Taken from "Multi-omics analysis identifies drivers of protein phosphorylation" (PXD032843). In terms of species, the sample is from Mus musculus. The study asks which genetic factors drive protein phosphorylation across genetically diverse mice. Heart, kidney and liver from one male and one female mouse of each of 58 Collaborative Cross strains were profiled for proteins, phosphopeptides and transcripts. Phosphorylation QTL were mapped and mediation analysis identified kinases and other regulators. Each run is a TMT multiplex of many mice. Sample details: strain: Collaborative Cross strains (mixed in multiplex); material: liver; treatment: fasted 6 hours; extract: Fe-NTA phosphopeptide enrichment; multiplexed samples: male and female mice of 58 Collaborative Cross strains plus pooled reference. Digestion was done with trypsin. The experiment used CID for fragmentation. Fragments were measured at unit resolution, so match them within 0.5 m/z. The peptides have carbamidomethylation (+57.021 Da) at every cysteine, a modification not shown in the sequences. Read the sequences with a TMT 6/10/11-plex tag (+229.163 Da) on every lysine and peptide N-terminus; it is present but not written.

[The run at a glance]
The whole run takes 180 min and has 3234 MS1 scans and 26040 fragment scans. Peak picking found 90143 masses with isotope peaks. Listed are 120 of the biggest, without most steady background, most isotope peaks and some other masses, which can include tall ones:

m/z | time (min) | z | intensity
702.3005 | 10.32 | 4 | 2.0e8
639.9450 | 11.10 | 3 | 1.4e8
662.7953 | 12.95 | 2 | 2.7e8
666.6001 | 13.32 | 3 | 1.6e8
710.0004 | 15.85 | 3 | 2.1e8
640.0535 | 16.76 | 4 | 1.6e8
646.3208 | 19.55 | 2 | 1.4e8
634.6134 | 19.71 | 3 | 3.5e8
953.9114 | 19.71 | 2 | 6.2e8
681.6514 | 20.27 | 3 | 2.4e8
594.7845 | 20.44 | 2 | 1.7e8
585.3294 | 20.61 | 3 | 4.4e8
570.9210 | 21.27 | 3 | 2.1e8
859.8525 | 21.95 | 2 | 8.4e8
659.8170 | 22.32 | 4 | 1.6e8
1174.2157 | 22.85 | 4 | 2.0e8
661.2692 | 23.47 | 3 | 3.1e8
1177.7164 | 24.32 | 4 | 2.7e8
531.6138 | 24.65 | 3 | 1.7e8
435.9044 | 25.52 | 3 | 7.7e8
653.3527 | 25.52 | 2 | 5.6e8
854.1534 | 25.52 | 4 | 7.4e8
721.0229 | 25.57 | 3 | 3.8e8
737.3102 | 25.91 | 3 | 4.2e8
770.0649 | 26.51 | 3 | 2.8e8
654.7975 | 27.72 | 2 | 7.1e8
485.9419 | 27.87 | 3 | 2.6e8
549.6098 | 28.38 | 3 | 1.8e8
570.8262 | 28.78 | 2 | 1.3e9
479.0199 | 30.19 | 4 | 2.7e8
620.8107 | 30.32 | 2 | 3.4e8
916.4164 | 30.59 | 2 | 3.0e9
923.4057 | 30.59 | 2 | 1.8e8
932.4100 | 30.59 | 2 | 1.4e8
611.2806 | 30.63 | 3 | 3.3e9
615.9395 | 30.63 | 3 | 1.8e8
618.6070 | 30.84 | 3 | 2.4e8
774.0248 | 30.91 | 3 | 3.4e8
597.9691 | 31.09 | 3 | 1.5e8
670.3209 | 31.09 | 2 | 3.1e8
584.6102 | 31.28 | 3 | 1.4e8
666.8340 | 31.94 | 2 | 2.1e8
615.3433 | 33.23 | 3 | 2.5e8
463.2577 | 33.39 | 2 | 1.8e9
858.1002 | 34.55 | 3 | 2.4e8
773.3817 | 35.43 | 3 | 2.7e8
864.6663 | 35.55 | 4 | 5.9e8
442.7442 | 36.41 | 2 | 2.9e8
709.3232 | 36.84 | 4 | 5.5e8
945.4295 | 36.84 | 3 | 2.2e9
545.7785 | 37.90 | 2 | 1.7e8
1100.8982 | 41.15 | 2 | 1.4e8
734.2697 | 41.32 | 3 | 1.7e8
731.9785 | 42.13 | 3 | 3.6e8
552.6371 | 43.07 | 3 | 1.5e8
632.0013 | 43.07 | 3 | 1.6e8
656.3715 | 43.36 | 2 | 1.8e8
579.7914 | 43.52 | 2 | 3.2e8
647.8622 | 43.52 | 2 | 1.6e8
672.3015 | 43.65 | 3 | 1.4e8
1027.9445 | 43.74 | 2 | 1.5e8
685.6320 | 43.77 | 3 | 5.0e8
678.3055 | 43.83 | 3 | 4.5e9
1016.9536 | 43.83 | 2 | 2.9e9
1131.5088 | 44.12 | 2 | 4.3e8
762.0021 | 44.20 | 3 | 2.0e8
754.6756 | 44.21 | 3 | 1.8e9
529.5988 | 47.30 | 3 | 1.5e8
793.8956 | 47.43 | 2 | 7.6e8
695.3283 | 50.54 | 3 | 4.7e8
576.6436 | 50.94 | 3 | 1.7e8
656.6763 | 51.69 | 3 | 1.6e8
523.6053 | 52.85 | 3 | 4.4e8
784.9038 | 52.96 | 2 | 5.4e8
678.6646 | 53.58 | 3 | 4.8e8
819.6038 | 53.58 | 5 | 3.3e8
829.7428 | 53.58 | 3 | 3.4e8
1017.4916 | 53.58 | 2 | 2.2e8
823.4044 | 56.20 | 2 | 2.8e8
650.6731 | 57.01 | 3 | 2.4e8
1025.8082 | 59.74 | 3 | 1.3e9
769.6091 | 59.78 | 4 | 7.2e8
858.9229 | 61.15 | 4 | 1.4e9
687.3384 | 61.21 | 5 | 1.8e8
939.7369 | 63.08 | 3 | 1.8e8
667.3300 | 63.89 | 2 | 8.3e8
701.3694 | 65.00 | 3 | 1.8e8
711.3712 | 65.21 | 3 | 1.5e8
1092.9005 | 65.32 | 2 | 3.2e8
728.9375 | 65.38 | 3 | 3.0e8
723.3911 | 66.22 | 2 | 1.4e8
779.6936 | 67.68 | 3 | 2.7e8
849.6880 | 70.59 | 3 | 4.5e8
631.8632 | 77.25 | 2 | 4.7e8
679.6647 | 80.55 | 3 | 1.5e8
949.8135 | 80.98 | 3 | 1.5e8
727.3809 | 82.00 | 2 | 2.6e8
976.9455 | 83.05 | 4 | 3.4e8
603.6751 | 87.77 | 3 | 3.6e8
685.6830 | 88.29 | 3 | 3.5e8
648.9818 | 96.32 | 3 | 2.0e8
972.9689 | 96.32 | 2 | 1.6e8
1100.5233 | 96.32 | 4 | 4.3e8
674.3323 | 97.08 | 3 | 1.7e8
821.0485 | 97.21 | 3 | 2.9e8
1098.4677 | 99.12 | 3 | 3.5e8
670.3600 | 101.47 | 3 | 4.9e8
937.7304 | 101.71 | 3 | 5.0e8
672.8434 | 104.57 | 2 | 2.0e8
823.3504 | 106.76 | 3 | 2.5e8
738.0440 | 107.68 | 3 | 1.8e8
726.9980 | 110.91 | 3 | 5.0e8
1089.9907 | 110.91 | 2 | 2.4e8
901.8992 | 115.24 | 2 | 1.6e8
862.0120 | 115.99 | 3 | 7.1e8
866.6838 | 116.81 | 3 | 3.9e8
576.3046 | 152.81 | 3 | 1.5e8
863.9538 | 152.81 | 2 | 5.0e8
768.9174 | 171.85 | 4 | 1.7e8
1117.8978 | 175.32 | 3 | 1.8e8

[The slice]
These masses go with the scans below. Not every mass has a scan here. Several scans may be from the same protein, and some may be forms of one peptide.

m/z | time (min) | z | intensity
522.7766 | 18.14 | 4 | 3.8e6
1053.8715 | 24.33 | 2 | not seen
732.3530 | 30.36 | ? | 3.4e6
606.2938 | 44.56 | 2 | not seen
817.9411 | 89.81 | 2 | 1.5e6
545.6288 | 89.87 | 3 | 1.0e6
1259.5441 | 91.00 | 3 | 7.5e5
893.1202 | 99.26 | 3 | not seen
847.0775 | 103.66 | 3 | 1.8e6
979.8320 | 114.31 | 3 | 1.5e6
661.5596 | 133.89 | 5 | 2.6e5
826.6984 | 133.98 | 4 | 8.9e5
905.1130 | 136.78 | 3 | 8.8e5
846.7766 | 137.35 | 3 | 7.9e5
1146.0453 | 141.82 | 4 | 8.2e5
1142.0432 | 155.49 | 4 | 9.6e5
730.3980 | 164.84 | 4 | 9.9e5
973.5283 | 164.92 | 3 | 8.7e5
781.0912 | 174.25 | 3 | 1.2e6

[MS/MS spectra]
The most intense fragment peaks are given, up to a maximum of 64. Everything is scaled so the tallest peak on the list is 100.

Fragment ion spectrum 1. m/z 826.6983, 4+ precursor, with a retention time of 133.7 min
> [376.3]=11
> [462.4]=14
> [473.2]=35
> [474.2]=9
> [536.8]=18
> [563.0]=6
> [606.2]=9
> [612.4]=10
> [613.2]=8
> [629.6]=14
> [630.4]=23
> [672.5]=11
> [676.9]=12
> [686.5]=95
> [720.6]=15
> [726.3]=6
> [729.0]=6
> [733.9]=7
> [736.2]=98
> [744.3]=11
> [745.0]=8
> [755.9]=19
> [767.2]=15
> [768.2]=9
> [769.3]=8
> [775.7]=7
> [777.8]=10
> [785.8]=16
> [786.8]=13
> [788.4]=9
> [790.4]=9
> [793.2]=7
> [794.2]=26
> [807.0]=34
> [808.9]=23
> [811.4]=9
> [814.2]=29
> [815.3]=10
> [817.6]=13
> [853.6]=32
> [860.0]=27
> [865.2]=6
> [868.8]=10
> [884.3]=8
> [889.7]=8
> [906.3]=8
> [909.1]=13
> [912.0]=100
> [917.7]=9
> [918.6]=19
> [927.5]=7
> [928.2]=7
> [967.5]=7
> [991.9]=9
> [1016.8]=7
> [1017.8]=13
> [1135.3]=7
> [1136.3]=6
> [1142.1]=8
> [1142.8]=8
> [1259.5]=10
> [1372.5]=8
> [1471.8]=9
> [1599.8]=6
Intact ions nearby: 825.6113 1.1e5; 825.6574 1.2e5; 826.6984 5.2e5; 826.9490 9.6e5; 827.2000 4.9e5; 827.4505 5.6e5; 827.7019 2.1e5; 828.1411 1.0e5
First choice: LIRPEYAWIVQPASGAVSDRPGAS(+79.97)PK
Reliability: almost certain, 98%
Fragment annotation:
376.3	y1+
473.2	y2+
853.6	y15++
917.7	y16++
745.0	y19+++
686.5	b9++
736.2	b10++
884.3	b13++
927.5	b14++
991.9	b16++
1142.1	b19++
814.2	b20+++
462.4	y7-H3PO4++
720.6	y13-H3PO4++
755.9	y14-H3PO4++
912.0	b24-H3PO4+++
536.8	b7++ or y15-H3PO4+++
676.9	y12-H3PO4++ or y18-H2O+++
474.2	y2+ isotope

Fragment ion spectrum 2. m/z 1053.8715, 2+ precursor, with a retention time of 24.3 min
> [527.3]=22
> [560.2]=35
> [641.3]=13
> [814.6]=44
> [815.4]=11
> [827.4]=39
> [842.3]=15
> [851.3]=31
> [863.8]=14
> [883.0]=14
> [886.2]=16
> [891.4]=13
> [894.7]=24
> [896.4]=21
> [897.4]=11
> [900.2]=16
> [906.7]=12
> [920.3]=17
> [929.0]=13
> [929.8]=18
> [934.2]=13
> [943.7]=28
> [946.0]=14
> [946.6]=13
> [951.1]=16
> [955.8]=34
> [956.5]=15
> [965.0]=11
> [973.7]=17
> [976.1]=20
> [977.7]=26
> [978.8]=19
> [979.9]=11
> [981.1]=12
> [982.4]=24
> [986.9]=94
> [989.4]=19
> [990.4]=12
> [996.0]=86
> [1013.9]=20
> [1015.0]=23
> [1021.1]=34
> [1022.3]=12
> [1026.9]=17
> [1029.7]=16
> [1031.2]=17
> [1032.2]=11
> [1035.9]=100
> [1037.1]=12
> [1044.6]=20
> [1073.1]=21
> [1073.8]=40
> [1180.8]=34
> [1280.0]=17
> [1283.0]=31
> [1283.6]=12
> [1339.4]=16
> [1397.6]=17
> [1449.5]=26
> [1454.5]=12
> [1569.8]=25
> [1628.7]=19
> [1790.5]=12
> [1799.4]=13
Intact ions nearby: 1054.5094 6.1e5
First choice: SPLNDAS(+79.97)DDDDDDDSSD
Reliability: highly likely, 90%
Fragment annotation:
883.0	y8+
1280.0	y11+
1790.5	y16+
527.3	b3+
641.3	b4+
827.4	b6+
1339.4	b10+
1454.5	b11+
1569.8	b12+
896.4	b7-H3PO4+
897.4	b7-H3PO4+ isotope

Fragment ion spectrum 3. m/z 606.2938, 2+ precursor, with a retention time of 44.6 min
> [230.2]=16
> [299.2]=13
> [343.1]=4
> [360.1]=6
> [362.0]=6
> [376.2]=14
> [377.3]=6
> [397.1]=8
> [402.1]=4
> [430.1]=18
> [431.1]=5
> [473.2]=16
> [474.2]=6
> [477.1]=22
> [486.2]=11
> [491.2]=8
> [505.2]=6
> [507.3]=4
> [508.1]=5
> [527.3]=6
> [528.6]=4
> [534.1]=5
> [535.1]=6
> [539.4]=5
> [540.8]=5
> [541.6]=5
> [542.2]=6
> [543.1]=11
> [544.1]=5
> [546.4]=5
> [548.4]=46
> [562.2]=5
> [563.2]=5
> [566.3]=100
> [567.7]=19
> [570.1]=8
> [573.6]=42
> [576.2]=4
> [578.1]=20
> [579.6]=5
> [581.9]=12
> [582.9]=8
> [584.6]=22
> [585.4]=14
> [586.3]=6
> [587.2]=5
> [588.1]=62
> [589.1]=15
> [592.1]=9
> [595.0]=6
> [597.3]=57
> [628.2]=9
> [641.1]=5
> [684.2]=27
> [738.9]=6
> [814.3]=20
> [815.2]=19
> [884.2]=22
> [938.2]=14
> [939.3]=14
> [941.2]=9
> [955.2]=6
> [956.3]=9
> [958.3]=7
First choice: S(+79.97)MPNLGAGR
Reliability: almost certain, 99%
Fragment annotation:
360.1	y4+
473.2	y5+
684.2	y7+
397.1	b1+
570.1	y6-NH3+
430.1	b2-H3PO4+
527.3	b3-H3PO4+
641.1	b4-H3PO4+
939.3	b8-H3PO4+
597.3	prec-H2O++
431.1	b2-H3PO4+ isotope
474.2	y5+ isotope

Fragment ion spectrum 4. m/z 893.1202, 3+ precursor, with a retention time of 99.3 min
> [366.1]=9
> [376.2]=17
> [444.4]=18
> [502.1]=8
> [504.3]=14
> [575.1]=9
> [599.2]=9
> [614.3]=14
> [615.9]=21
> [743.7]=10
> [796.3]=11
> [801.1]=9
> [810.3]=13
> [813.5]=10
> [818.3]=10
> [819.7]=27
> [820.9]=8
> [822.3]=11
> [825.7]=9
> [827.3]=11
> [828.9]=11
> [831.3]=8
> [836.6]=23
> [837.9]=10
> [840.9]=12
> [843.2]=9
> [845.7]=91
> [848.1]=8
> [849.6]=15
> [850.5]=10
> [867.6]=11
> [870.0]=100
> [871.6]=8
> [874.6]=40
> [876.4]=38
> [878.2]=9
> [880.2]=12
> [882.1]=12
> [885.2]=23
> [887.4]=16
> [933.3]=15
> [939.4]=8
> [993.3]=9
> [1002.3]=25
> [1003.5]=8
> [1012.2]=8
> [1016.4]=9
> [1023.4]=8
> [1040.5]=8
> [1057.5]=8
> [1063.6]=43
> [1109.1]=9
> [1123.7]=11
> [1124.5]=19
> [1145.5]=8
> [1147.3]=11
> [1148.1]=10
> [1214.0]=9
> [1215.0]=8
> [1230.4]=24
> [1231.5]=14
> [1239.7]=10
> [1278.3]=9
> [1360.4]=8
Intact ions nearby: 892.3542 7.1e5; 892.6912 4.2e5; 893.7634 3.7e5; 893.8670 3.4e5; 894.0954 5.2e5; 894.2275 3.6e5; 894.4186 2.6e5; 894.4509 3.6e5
First choice: unknown

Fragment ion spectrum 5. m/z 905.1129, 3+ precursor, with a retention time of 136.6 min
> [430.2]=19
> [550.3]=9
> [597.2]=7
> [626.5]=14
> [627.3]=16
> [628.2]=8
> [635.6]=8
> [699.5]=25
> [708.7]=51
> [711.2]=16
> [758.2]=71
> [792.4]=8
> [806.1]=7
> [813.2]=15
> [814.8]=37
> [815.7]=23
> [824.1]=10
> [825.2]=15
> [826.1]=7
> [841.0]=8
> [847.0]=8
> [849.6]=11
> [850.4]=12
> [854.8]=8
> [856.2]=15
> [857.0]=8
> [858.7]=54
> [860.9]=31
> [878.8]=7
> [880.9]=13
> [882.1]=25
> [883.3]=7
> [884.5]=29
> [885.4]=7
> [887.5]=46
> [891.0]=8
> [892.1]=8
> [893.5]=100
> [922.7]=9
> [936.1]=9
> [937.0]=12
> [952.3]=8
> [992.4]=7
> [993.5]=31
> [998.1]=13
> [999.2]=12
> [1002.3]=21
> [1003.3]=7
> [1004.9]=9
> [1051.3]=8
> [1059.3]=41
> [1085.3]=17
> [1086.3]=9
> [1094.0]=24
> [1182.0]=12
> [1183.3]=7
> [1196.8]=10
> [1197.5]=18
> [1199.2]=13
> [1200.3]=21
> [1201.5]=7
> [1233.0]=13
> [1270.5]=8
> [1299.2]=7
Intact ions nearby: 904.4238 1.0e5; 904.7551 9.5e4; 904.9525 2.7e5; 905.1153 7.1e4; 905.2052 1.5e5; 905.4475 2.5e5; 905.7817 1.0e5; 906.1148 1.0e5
First choice: HFLPLDFSTQVNSSSLNS(+79.97)PTGR
Reliability: highly likely, 95%
Fragment annotation:
430.2	y4+
597.2	y5+
711.2	y6+
824.1	y7+
998.1	y9+
1085.3	y10+
627.3	b3+
550.3	b7++
708.7	b10++
758.2	b11++
814.8	b12++
858.7	b13++
1002.3	b16++
1059.3	b17++
813.2	y8-H3PO4+
849.6	b13-H2O++
1182.0	b19-H2O++
628.2	b3+ isotope
1086.3	y10+ isotope

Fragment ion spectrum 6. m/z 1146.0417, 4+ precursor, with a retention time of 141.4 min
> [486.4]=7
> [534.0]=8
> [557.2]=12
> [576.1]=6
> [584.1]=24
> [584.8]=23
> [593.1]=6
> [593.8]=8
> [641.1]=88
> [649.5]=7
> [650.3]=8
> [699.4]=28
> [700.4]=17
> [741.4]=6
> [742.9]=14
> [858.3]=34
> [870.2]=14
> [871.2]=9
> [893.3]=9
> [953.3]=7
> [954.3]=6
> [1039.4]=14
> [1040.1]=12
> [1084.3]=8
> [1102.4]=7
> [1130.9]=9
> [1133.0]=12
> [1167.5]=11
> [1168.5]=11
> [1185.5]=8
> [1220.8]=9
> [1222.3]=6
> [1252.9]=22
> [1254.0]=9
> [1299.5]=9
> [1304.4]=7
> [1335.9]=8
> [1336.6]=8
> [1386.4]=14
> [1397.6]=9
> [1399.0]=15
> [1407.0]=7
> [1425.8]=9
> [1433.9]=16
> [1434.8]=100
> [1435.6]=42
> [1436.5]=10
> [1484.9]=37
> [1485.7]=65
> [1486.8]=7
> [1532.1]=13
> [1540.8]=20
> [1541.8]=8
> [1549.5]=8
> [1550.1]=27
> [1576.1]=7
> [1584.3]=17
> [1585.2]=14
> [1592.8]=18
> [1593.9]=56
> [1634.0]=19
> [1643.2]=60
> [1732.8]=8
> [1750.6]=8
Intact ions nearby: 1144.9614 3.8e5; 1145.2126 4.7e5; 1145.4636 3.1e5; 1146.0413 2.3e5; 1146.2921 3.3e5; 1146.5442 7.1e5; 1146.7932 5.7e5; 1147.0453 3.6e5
First choice: VVEPSETLTIVSETPTEVHPEPS(+79.97)PSTM(+15.99)DFPESSTTDVQR
Reliability: about even, 40%
Lower-ranked matches: VVEPSETLTIVSETPTEVHPEPSPS(+79.97)TM(+15.99)DFPESSTTDVQR - less likely, 10%; VVEPSETLTIVSETPTEVHPEPSPSTM(+15.99)DFPESS(+79.97)TTDVQR - less likely, 10%; VVEPSETLTIVSETPTEVHPEPSPSTM(+15.99)DFPES(+79.97)STTDVQR - less likely, 5%
Fragment annotation, assuming the first:
893.3	y8+
1039.4	y18++
1220.8	y21++
1549.5	y27++
1592.8	y28++
1133.0	y30+++
557.2	b3+
741.4	b5+
486.4	b7++
1185.5	b9+
1397.6	b11+
1252.9	b21++
1102.4	y10-NH3+
1335.9	b23-H3PO4++
1484.9	b12+ or y26++

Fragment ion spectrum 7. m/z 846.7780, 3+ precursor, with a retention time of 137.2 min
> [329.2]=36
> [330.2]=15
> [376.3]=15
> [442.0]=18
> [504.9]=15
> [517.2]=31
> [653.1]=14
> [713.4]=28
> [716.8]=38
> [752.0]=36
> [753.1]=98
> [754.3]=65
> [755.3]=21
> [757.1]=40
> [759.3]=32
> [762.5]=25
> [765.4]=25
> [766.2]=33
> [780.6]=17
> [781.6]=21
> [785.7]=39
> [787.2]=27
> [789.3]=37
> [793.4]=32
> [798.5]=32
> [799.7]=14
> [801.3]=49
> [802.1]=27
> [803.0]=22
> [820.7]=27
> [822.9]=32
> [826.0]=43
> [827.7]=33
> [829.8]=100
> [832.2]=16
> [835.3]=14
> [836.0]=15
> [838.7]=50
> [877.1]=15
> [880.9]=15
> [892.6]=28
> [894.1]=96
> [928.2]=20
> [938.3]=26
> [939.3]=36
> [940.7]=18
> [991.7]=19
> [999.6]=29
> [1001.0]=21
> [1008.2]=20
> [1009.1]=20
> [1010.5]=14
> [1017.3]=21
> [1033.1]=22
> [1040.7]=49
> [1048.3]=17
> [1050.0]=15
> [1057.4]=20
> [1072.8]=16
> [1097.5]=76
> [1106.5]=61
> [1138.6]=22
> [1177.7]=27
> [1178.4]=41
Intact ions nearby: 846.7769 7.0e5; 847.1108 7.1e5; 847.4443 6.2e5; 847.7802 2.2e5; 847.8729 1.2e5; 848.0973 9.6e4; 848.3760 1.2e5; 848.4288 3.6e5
First choice: RISIVES(+79.97)CFGAAGQPLTIPGR
Reliability: highly likely, 85%
Fragment annotation:
329.2	y3+
938.3	y9+
798.5	b5+
765.4	b11++
801.3	b12++
829.8	b13++
928.2	y18-H3PO4++
752.0	b12-H3PO4++
780.6	b13-H3PO4++ or b5-H2O+

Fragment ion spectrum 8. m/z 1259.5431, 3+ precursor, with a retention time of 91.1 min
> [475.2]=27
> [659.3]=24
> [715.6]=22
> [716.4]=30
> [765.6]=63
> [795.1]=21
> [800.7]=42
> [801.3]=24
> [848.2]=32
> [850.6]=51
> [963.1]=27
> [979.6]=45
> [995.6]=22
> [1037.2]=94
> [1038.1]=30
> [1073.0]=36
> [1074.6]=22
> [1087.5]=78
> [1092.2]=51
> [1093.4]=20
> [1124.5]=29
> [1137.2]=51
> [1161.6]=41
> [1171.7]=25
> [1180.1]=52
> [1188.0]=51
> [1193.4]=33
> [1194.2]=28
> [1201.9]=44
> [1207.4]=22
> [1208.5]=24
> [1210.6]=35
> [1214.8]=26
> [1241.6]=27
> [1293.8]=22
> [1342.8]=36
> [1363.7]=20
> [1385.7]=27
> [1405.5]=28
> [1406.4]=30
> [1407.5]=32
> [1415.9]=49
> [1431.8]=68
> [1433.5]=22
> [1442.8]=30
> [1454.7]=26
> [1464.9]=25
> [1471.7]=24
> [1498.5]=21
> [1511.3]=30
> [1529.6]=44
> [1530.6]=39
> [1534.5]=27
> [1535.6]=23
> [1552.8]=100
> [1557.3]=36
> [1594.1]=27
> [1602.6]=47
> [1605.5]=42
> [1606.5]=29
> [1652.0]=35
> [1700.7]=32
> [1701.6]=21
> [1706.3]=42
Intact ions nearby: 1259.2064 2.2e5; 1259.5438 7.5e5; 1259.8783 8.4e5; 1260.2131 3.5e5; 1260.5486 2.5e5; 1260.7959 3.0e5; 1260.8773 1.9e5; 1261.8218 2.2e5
First choice: NET(+79.97)VELNVGLEDGYSSAEES(+79.97)DESLDRLTCR
Reliability: less likely, 20%
Lower-ranked matches: NET(+79.97)VELNVGLEDGYSSAEESDES(+79.97)LDRLTCR - less likely, 15%; NET(+79.97)VELNVGLEDGYSSAEESDESLDRLT(+79.97)CR - less likely, 5%; NET(+79.97)VELNVGLEDGYS(+79.97)SAEESDESLDRLTCR - less likely, 5%
Fragment annotation, assuming the first:
1431.8	y11+
716.4	y11++
800.7	y20+++
1208.5	b8+
1342.8	y24-H3PO4++
1124.5	b19-H3PO4++
995.6	b17-H3PO4++ or b6+

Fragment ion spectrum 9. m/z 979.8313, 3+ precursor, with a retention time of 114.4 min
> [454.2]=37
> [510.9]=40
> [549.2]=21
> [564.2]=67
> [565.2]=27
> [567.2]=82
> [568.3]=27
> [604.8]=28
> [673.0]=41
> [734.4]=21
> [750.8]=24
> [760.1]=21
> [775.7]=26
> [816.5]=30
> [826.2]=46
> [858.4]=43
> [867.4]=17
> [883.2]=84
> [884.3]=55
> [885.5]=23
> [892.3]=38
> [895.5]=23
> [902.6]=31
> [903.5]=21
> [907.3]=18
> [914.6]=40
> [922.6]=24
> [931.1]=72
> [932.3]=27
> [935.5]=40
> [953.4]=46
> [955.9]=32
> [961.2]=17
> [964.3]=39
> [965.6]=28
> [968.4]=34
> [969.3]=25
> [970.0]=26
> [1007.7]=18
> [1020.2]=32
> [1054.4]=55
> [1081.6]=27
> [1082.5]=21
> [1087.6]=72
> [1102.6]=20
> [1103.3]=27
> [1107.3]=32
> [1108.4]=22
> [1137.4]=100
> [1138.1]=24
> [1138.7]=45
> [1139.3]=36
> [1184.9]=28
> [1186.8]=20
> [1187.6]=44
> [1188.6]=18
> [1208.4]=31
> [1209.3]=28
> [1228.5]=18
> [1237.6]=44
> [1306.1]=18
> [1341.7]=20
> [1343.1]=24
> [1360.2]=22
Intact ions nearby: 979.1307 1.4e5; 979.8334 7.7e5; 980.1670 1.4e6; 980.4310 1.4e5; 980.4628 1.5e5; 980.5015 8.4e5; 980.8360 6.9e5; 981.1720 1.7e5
First choice: HSLPS(+79.97)GLGLSETQITSHGFDSTK
Reliability: about even, 55%
Lower-ranked matches: HS(+79.97)LPSGLGLSETQITSHGFDSTK - less likely, 35%; HSLPSGLGLS(+79.97)ETQITSHGFDSTK - less likely, 5%
Fragment annotation, assuming the first:
564.2	y3+
826.2	y5+
883.2	y6+
1020.2	y7+
1107.3	y8+
1208.4	y9+
604.8	y9++
775.7	y12++
1054.4	y18++
1137.4	y19++
454.2	b2+
567.2	b3+
1187.6	b20++
549.2	b3-H2O+
760.1	b13-H3PO4++
816.5	b14-H3PO4++
1007.7	b18-H3PO4++
1138.7	b20-H3PO4++
565.2	y3+ isotope
568.3	b3+ isotope
884.3	y6+ isotope
1108.4	y8+ isotope
1209.3	y9+ isotope

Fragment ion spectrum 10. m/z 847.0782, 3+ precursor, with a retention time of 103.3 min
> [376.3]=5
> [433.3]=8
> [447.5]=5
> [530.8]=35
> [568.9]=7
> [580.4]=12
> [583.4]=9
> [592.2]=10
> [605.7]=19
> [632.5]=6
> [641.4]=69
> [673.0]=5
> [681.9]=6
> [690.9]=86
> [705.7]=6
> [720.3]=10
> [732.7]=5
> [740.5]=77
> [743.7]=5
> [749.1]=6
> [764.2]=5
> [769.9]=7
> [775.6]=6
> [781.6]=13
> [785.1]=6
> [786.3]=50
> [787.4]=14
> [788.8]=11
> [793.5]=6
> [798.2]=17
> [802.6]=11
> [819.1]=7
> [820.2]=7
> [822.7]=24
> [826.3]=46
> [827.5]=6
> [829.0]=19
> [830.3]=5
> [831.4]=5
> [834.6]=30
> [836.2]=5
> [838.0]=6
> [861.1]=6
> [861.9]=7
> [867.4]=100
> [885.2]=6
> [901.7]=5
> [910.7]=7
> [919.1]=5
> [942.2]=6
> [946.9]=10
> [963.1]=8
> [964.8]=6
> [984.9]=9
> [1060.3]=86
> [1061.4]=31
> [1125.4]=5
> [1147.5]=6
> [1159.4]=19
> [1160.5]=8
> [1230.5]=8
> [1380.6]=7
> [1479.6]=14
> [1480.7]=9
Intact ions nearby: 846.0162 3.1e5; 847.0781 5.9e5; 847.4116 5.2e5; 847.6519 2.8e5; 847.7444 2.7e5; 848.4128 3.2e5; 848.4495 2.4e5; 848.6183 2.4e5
First choice: SIS(+79.97)SSNPDLAVVPGSVDDEVSR
Reliability: less likely, 30%
Lower-ranked matches: SISS(+79.97)SNPDLAVVPGSVDDEVSR - less likely, 30%; S(+79.97)ISSSNPDLAVVPGSVDDEVSR - less likely, 20%; SISSS(+79.97)NPDLAVVPGSVDDEVSR - less likely, 5%
Fragment annotation, assuming the first:
720.3	y6+
1060.3	y10+
530.8	y10++
1159.4	y11+
580.4	y11++
605.7	b9++
1380.6	b11+
690.9	b11++
1479.6	b12+
740.5	b12++
788.8	b13++
867.4	b6-H2O+
592.2	b10-H3PO4++
681.9	b11-H2O++
641.4	b10++ or b11-H3PO4++
1061.4	y10+ isotope
1160.5	y11+ isotope
1480.7	b12+ isotope

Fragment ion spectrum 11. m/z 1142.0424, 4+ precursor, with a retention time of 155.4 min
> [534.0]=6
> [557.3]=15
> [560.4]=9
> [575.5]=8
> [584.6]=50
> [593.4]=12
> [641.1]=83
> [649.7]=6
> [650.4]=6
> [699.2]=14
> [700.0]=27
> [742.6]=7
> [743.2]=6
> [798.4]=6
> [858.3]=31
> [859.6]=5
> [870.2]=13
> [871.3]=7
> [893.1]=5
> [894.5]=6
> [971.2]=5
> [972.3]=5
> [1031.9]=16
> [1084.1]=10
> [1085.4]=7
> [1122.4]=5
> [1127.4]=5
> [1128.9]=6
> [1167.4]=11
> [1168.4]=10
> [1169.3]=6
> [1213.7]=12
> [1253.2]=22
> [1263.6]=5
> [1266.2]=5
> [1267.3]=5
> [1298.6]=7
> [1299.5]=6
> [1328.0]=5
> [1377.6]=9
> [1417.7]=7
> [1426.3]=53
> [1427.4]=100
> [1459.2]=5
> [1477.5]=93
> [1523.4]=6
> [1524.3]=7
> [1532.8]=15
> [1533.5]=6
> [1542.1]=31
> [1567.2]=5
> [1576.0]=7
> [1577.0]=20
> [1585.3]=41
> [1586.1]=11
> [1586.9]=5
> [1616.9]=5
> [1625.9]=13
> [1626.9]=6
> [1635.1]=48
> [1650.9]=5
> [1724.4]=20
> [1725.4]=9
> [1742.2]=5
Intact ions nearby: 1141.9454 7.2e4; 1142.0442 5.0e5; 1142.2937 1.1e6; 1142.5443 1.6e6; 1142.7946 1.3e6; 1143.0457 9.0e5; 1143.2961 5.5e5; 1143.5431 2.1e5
First choice: VVEPSETLTIVSETPTEVHPEPS(+79.97)PSTMDFPESSTTDVQR
Reliability: less likely, 35%
Lower-ranked matches: VVEPSETLTIVSETPTEVHPEPSPS(+79.97)TMDFPESSTTDVQR - less likely, 10%; VVEPSETLTIVSETPTEVHPEPSPSTMDFPESS(+79.97)TTDVQR - less likely, 10%; VVEPSETLTIVSETPTEVHPEPSPST(+79.97)MDFPESSTTDVQR - less likely, 10%
Fragment annotation, assuming the first:
893.1	y8+
560.4	y10++
1266.2	y11+
1377.6	y24++
1426.3	y25++
1127.4	y30+++
557.3	b3+
870.2	b6+
971.2	b7+
593.4	b9++
1298.6	b10+
699.2	b11++
1213.7	y22-H3PO4++
1585.3	y29-H3PO4++
1167.4	b9-H2O+
1427.4	y26-H3PO4++ or b25-H3PO4++
871.3	b6+ isotope
1168.4	b9-H2O+ isotope
1267.3	y11+ isotope
1299.5	b10+ isotope

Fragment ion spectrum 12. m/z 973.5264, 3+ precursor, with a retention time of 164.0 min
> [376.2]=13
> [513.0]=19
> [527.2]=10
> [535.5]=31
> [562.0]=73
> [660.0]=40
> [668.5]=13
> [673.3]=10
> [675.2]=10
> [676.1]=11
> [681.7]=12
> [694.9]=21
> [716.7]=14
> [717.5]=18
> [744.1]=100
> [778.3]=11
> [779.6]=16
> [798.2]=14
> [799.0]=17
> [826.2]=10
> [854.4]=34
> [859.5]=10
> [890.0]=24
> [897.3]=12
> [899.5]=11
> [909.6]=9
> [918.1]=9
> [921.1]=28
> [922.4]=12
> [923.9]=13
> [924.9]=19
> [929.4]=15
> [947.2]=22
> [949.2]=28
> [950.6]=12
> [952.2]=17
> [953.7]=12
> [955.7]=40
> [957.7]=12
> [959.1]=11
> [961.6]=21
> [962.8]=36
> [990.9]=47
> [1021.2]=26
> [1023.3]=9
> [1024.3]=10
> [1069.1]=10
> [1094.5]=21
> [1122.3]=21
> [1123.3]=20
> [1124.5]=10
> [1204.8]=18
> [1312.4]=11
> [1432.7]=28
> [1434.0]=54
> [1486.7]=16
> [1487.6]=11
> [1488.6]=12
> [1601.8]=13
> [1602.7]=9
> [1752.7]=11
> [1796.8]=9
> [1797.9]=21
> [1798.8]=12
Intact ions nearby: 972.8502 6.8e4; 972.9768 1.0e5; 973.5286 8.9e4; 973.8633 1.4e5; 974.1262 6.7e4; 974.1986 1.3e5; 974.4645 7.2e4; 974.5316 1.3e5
First choice: LLAPDSLPPDLAPAPVPQGS(+79.97)PAEK
Reliability: almost certain, 99%
Fragment annotation:
376.2	y1+
673.3	y4+
897.3	y6+
1122.3	y8+
562.0	y8++
660.0	y10++
1486.7	y12+
744.1	y12++
779.6	y13++
990.9	y17++
527.2	b3+
1432.7	b12+
899.5	b16++
694.9	y12-H3PO4++
1487.6	y12+ isotope

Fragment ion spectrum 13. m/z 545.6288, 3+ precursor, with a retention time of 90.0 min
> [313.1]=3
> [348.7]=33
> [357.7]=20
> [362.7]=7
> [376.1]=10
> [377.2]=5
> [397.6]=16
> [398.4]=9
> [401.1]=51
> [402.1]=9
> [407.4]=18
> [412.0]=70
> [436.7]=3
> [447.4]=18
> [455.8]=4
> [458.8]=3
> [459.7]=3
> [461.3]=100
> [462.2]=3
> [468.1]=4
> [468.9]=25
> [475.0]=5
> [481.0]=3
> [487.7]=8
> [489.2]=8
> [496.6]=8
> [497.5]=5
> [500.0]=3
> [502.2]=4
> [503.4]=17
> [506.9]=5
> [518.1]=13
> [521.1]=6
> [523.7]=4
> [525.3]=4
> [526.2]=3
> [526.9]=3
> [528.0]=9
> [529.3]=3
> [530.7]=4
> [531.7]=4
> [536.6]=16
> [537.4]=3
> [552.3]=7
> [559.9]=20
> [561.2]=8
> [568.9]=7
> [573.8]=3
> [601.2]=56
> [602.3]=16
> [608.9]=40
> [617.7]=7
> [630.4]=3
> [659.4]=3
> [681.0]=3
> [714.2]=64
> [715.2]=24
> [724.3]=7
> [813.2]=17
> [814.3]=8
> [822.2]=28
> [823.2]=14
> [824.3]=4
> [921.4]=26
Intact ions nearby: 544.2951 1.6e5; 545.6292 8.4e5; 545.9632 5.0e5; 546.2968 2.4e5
First choice: SAAS(+79.97)PVVISIPER
Reliability: highly likely, 95%
Fragment annotation:
401.1	y3+
601.2	y5+
714.2	y6+
357.7	y6++
813.2	y7+
407.4	y7++
822.2	b6+
921.4	b7+
461.3	b7++
518.1	b8++
561.2	b9++
348.7	y6-H2O++
528.0	b4-H3PO4+
724.3	b6-H3PO4+
468.9	b8-H3PO4++
568.9	b10-H3PO4++
608.9	b10-H2O++
412.0	b6++ or b7-H3PO4++
402.1	y3+ isotope
602.3	y5+ isotope
715.2	y6+ isotope
814.3	y7+ isotope
823.2	b6+ isotope

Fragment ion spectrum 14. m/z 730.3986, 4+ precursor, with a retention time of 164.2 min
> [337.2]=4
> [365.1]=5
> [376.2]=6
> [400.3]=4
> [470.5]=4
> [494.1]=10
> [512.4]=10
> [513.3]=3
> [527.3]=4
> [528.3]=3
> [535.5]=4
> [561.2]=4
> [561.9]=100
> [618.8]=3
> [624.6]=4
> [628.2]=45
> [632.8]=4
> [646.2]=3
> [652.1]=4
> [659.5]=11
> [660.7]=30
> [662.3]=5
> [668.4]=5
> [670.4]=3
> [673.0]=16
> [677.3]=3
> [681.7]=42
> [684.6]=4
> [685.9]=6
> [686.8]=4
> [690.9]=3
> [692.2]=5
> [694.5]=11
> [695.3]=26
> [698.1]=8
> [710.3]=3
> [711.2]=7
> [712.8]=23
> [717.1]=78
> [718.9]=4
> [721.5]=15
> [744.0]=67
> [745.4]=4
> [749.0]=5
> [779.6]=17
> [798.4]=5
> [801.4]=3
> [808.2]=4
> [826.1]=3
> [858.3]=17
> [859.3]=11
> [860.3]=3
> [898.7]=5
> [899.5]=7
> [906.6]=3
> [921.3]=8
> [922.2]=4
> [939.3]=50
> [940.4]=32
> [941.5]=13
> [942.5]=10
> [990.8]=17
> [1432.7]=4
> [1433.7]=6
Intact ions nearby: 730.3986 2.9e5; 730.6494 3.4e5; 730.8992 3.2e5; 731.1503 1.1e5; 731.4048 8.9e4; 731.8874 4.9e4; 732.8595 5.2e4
The same neutral mass as scan 12, at another charge and at about the same time. Recurring here: that scan's b3+, b12+, y1+, y8++, y12++, y13++ and y17++.
First choice: LLAPDSLPPDLAPAPVPQGS(+79.97)PAEK
Reliability: almost certain, 99%
Fragment annotation:
376.2	y1+
337.2	y4++
561.9	y8++
744.0	y12++
779.6	y13++
990.8	y17++
527.3	b3+
624.6	b4+
681.7	b11++
1432.7	b12+
717.1	b12++
400.3	y6-H3PO4++
721.5	b5-H2O+
695.3	y11++ or y12-H3PO4++

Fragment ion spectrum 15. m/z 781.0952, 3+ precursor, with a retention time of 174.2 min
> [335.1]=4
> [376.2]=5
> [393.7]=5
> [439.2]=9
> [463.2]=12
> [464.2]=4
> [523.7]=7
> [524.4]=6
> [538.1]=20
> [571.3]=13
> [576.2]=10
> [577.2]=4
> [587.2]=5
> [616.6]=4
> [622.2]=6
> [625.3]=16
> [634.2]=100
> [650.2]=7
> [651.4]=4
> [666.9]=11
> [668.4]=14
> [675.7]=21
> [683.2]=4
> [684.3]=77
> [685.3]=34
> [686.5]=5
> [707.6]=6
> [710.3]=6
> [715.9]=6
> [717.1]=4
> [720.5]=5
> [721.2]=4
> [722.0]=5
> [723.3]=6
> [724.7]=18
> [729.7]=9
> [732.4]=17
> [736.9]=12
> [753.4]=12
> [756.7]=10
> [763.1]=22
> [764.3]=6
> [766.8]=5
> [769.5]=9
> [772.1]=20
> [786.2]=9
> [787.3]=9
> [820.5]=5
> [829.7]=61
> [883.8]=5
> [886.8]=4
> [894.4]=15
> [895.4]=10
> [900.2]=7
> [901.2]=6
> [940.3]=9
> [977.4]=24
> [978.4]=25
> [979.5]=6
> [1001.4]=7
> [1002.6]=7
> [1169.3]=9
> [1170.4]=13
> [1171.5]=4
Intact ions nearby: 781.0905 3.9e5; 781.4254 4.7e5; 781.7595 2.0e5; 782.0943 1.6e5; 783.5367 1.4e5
First choice: DLLLPIT(+79.97)PPATNPLLQCR
Reliability: more likely than not, 80%
Lower-ranked matches: DLLLPITPPAT(+79.97)NPLLQCR - less likely, 10%
Fragment annotation, assuming the first:
335.1	y2+
463.2	y3+
576.2	y4+
786.2	y6+
393.7	y6++
900.2	y7+
1001.4	y8+
1169.3	y10+
634.2	y11++
724.7	y12++
829.7	y14++
571.3	b3+
684.3	b4+
894.4	b6+
940.3	b15++
977.4	b7-H3PO4+
729.7	b12-H3PO4++
769.5	b12-H2O++
753.4	a5+
464.2	y3+ isotope
577.2	y4+ isotope
685.3	b4+ isotope
895.4	b6+ isotope

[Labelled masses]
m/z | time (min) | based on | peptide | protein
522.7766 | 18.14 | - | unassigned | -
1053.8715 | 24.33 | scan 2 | SPLNDAS(+79.97)DDDDDDDSSD | Plekhf2
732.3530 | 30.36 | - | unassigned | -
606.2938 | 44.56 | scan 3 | S(+79.97)MPNLGAGR | Adgrl2
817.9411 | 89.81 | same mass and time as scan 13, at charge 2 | SAAS(+79.97)PVVISIPER | Son
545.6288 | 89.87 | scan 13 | SAAS(+79.97)PVVISIPER | Son
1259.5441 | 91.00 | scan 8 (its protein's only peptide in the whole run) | NET(+79.97)VELNVGLEDGYSSAEES(+79.97)DESLDRLTCR (only a guess) | Luzp4, if the peptide is right (rests on one peptide)
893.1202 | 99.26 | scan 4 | unassigned | -
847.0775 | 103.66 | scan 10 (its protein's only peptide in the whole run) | SIS(+79.97)SSNPDLAVVPGSVDDEVSR (site uncertain) | Dock6 (rests on one peptide)
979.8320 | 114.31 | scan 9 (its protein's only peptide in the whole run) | HSLPS(+79.97)GLGLSETQITSHGFDSTK (site uncertain) | Arfip1 (rests on one peptide)
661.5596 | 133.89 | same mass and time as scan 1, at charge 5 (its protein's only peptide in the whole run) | LIRPEYAWIVQPASGAVSDRPGAS(+79.97)PK | Nup160 (rests on one peptide)
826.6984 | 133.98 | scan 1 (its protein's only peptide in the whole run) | LIRPEYAWIVQPASGAVSDRPGAS(+79.97)PK | Nup160 (rests on one peptide)
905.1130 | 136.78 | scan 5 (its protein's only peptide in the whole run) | HFLPLDFSTQVNSSSLNS(+79.97)PTGR | Rxra (rests on one peptide)
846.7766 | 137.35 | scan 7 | RISIVES(+79.97)CFGAAGQPLTIPGR | Plekhf2
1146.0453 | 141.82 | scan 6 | VVEPSETLTIVSETPTEVHPEPS(+79.97)PSTM(+15.99)DFPESSTTDVQR (only a guess) | Son, if the peptide is right
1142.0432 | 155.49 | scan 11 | VVEPSETLTIVSETPTEVHPEPS(+79.97)PSTMDFPESSTTDVQR (only a guess) | Son, if the peptide is right
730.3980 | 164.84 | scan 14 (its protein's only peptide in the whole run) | LLAPDSLPPDLAPAPVPQGS(+79.97)PAEK | Wrap53 (rests on one peptide)
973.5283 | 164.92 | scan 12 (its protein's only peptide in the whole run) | LLAPDSLPPDLAPAPVPQGS(+79.97)PAEK | Wrap53 (rests on one peptide)
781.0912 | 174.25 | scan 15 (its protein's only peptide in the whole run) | DLLLPIT(+79.97)PPATNPLLQCR (site uncertain) | Mtarc1 (rests on one peptide)

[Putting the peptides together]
- Scans 2 and 7: 2 peptides of Pleckstrin homology domain-containing family F member 2 (Plekhf2, Q91WB4). These scans cover residues 14-34 and 233-249 of its 249 residues.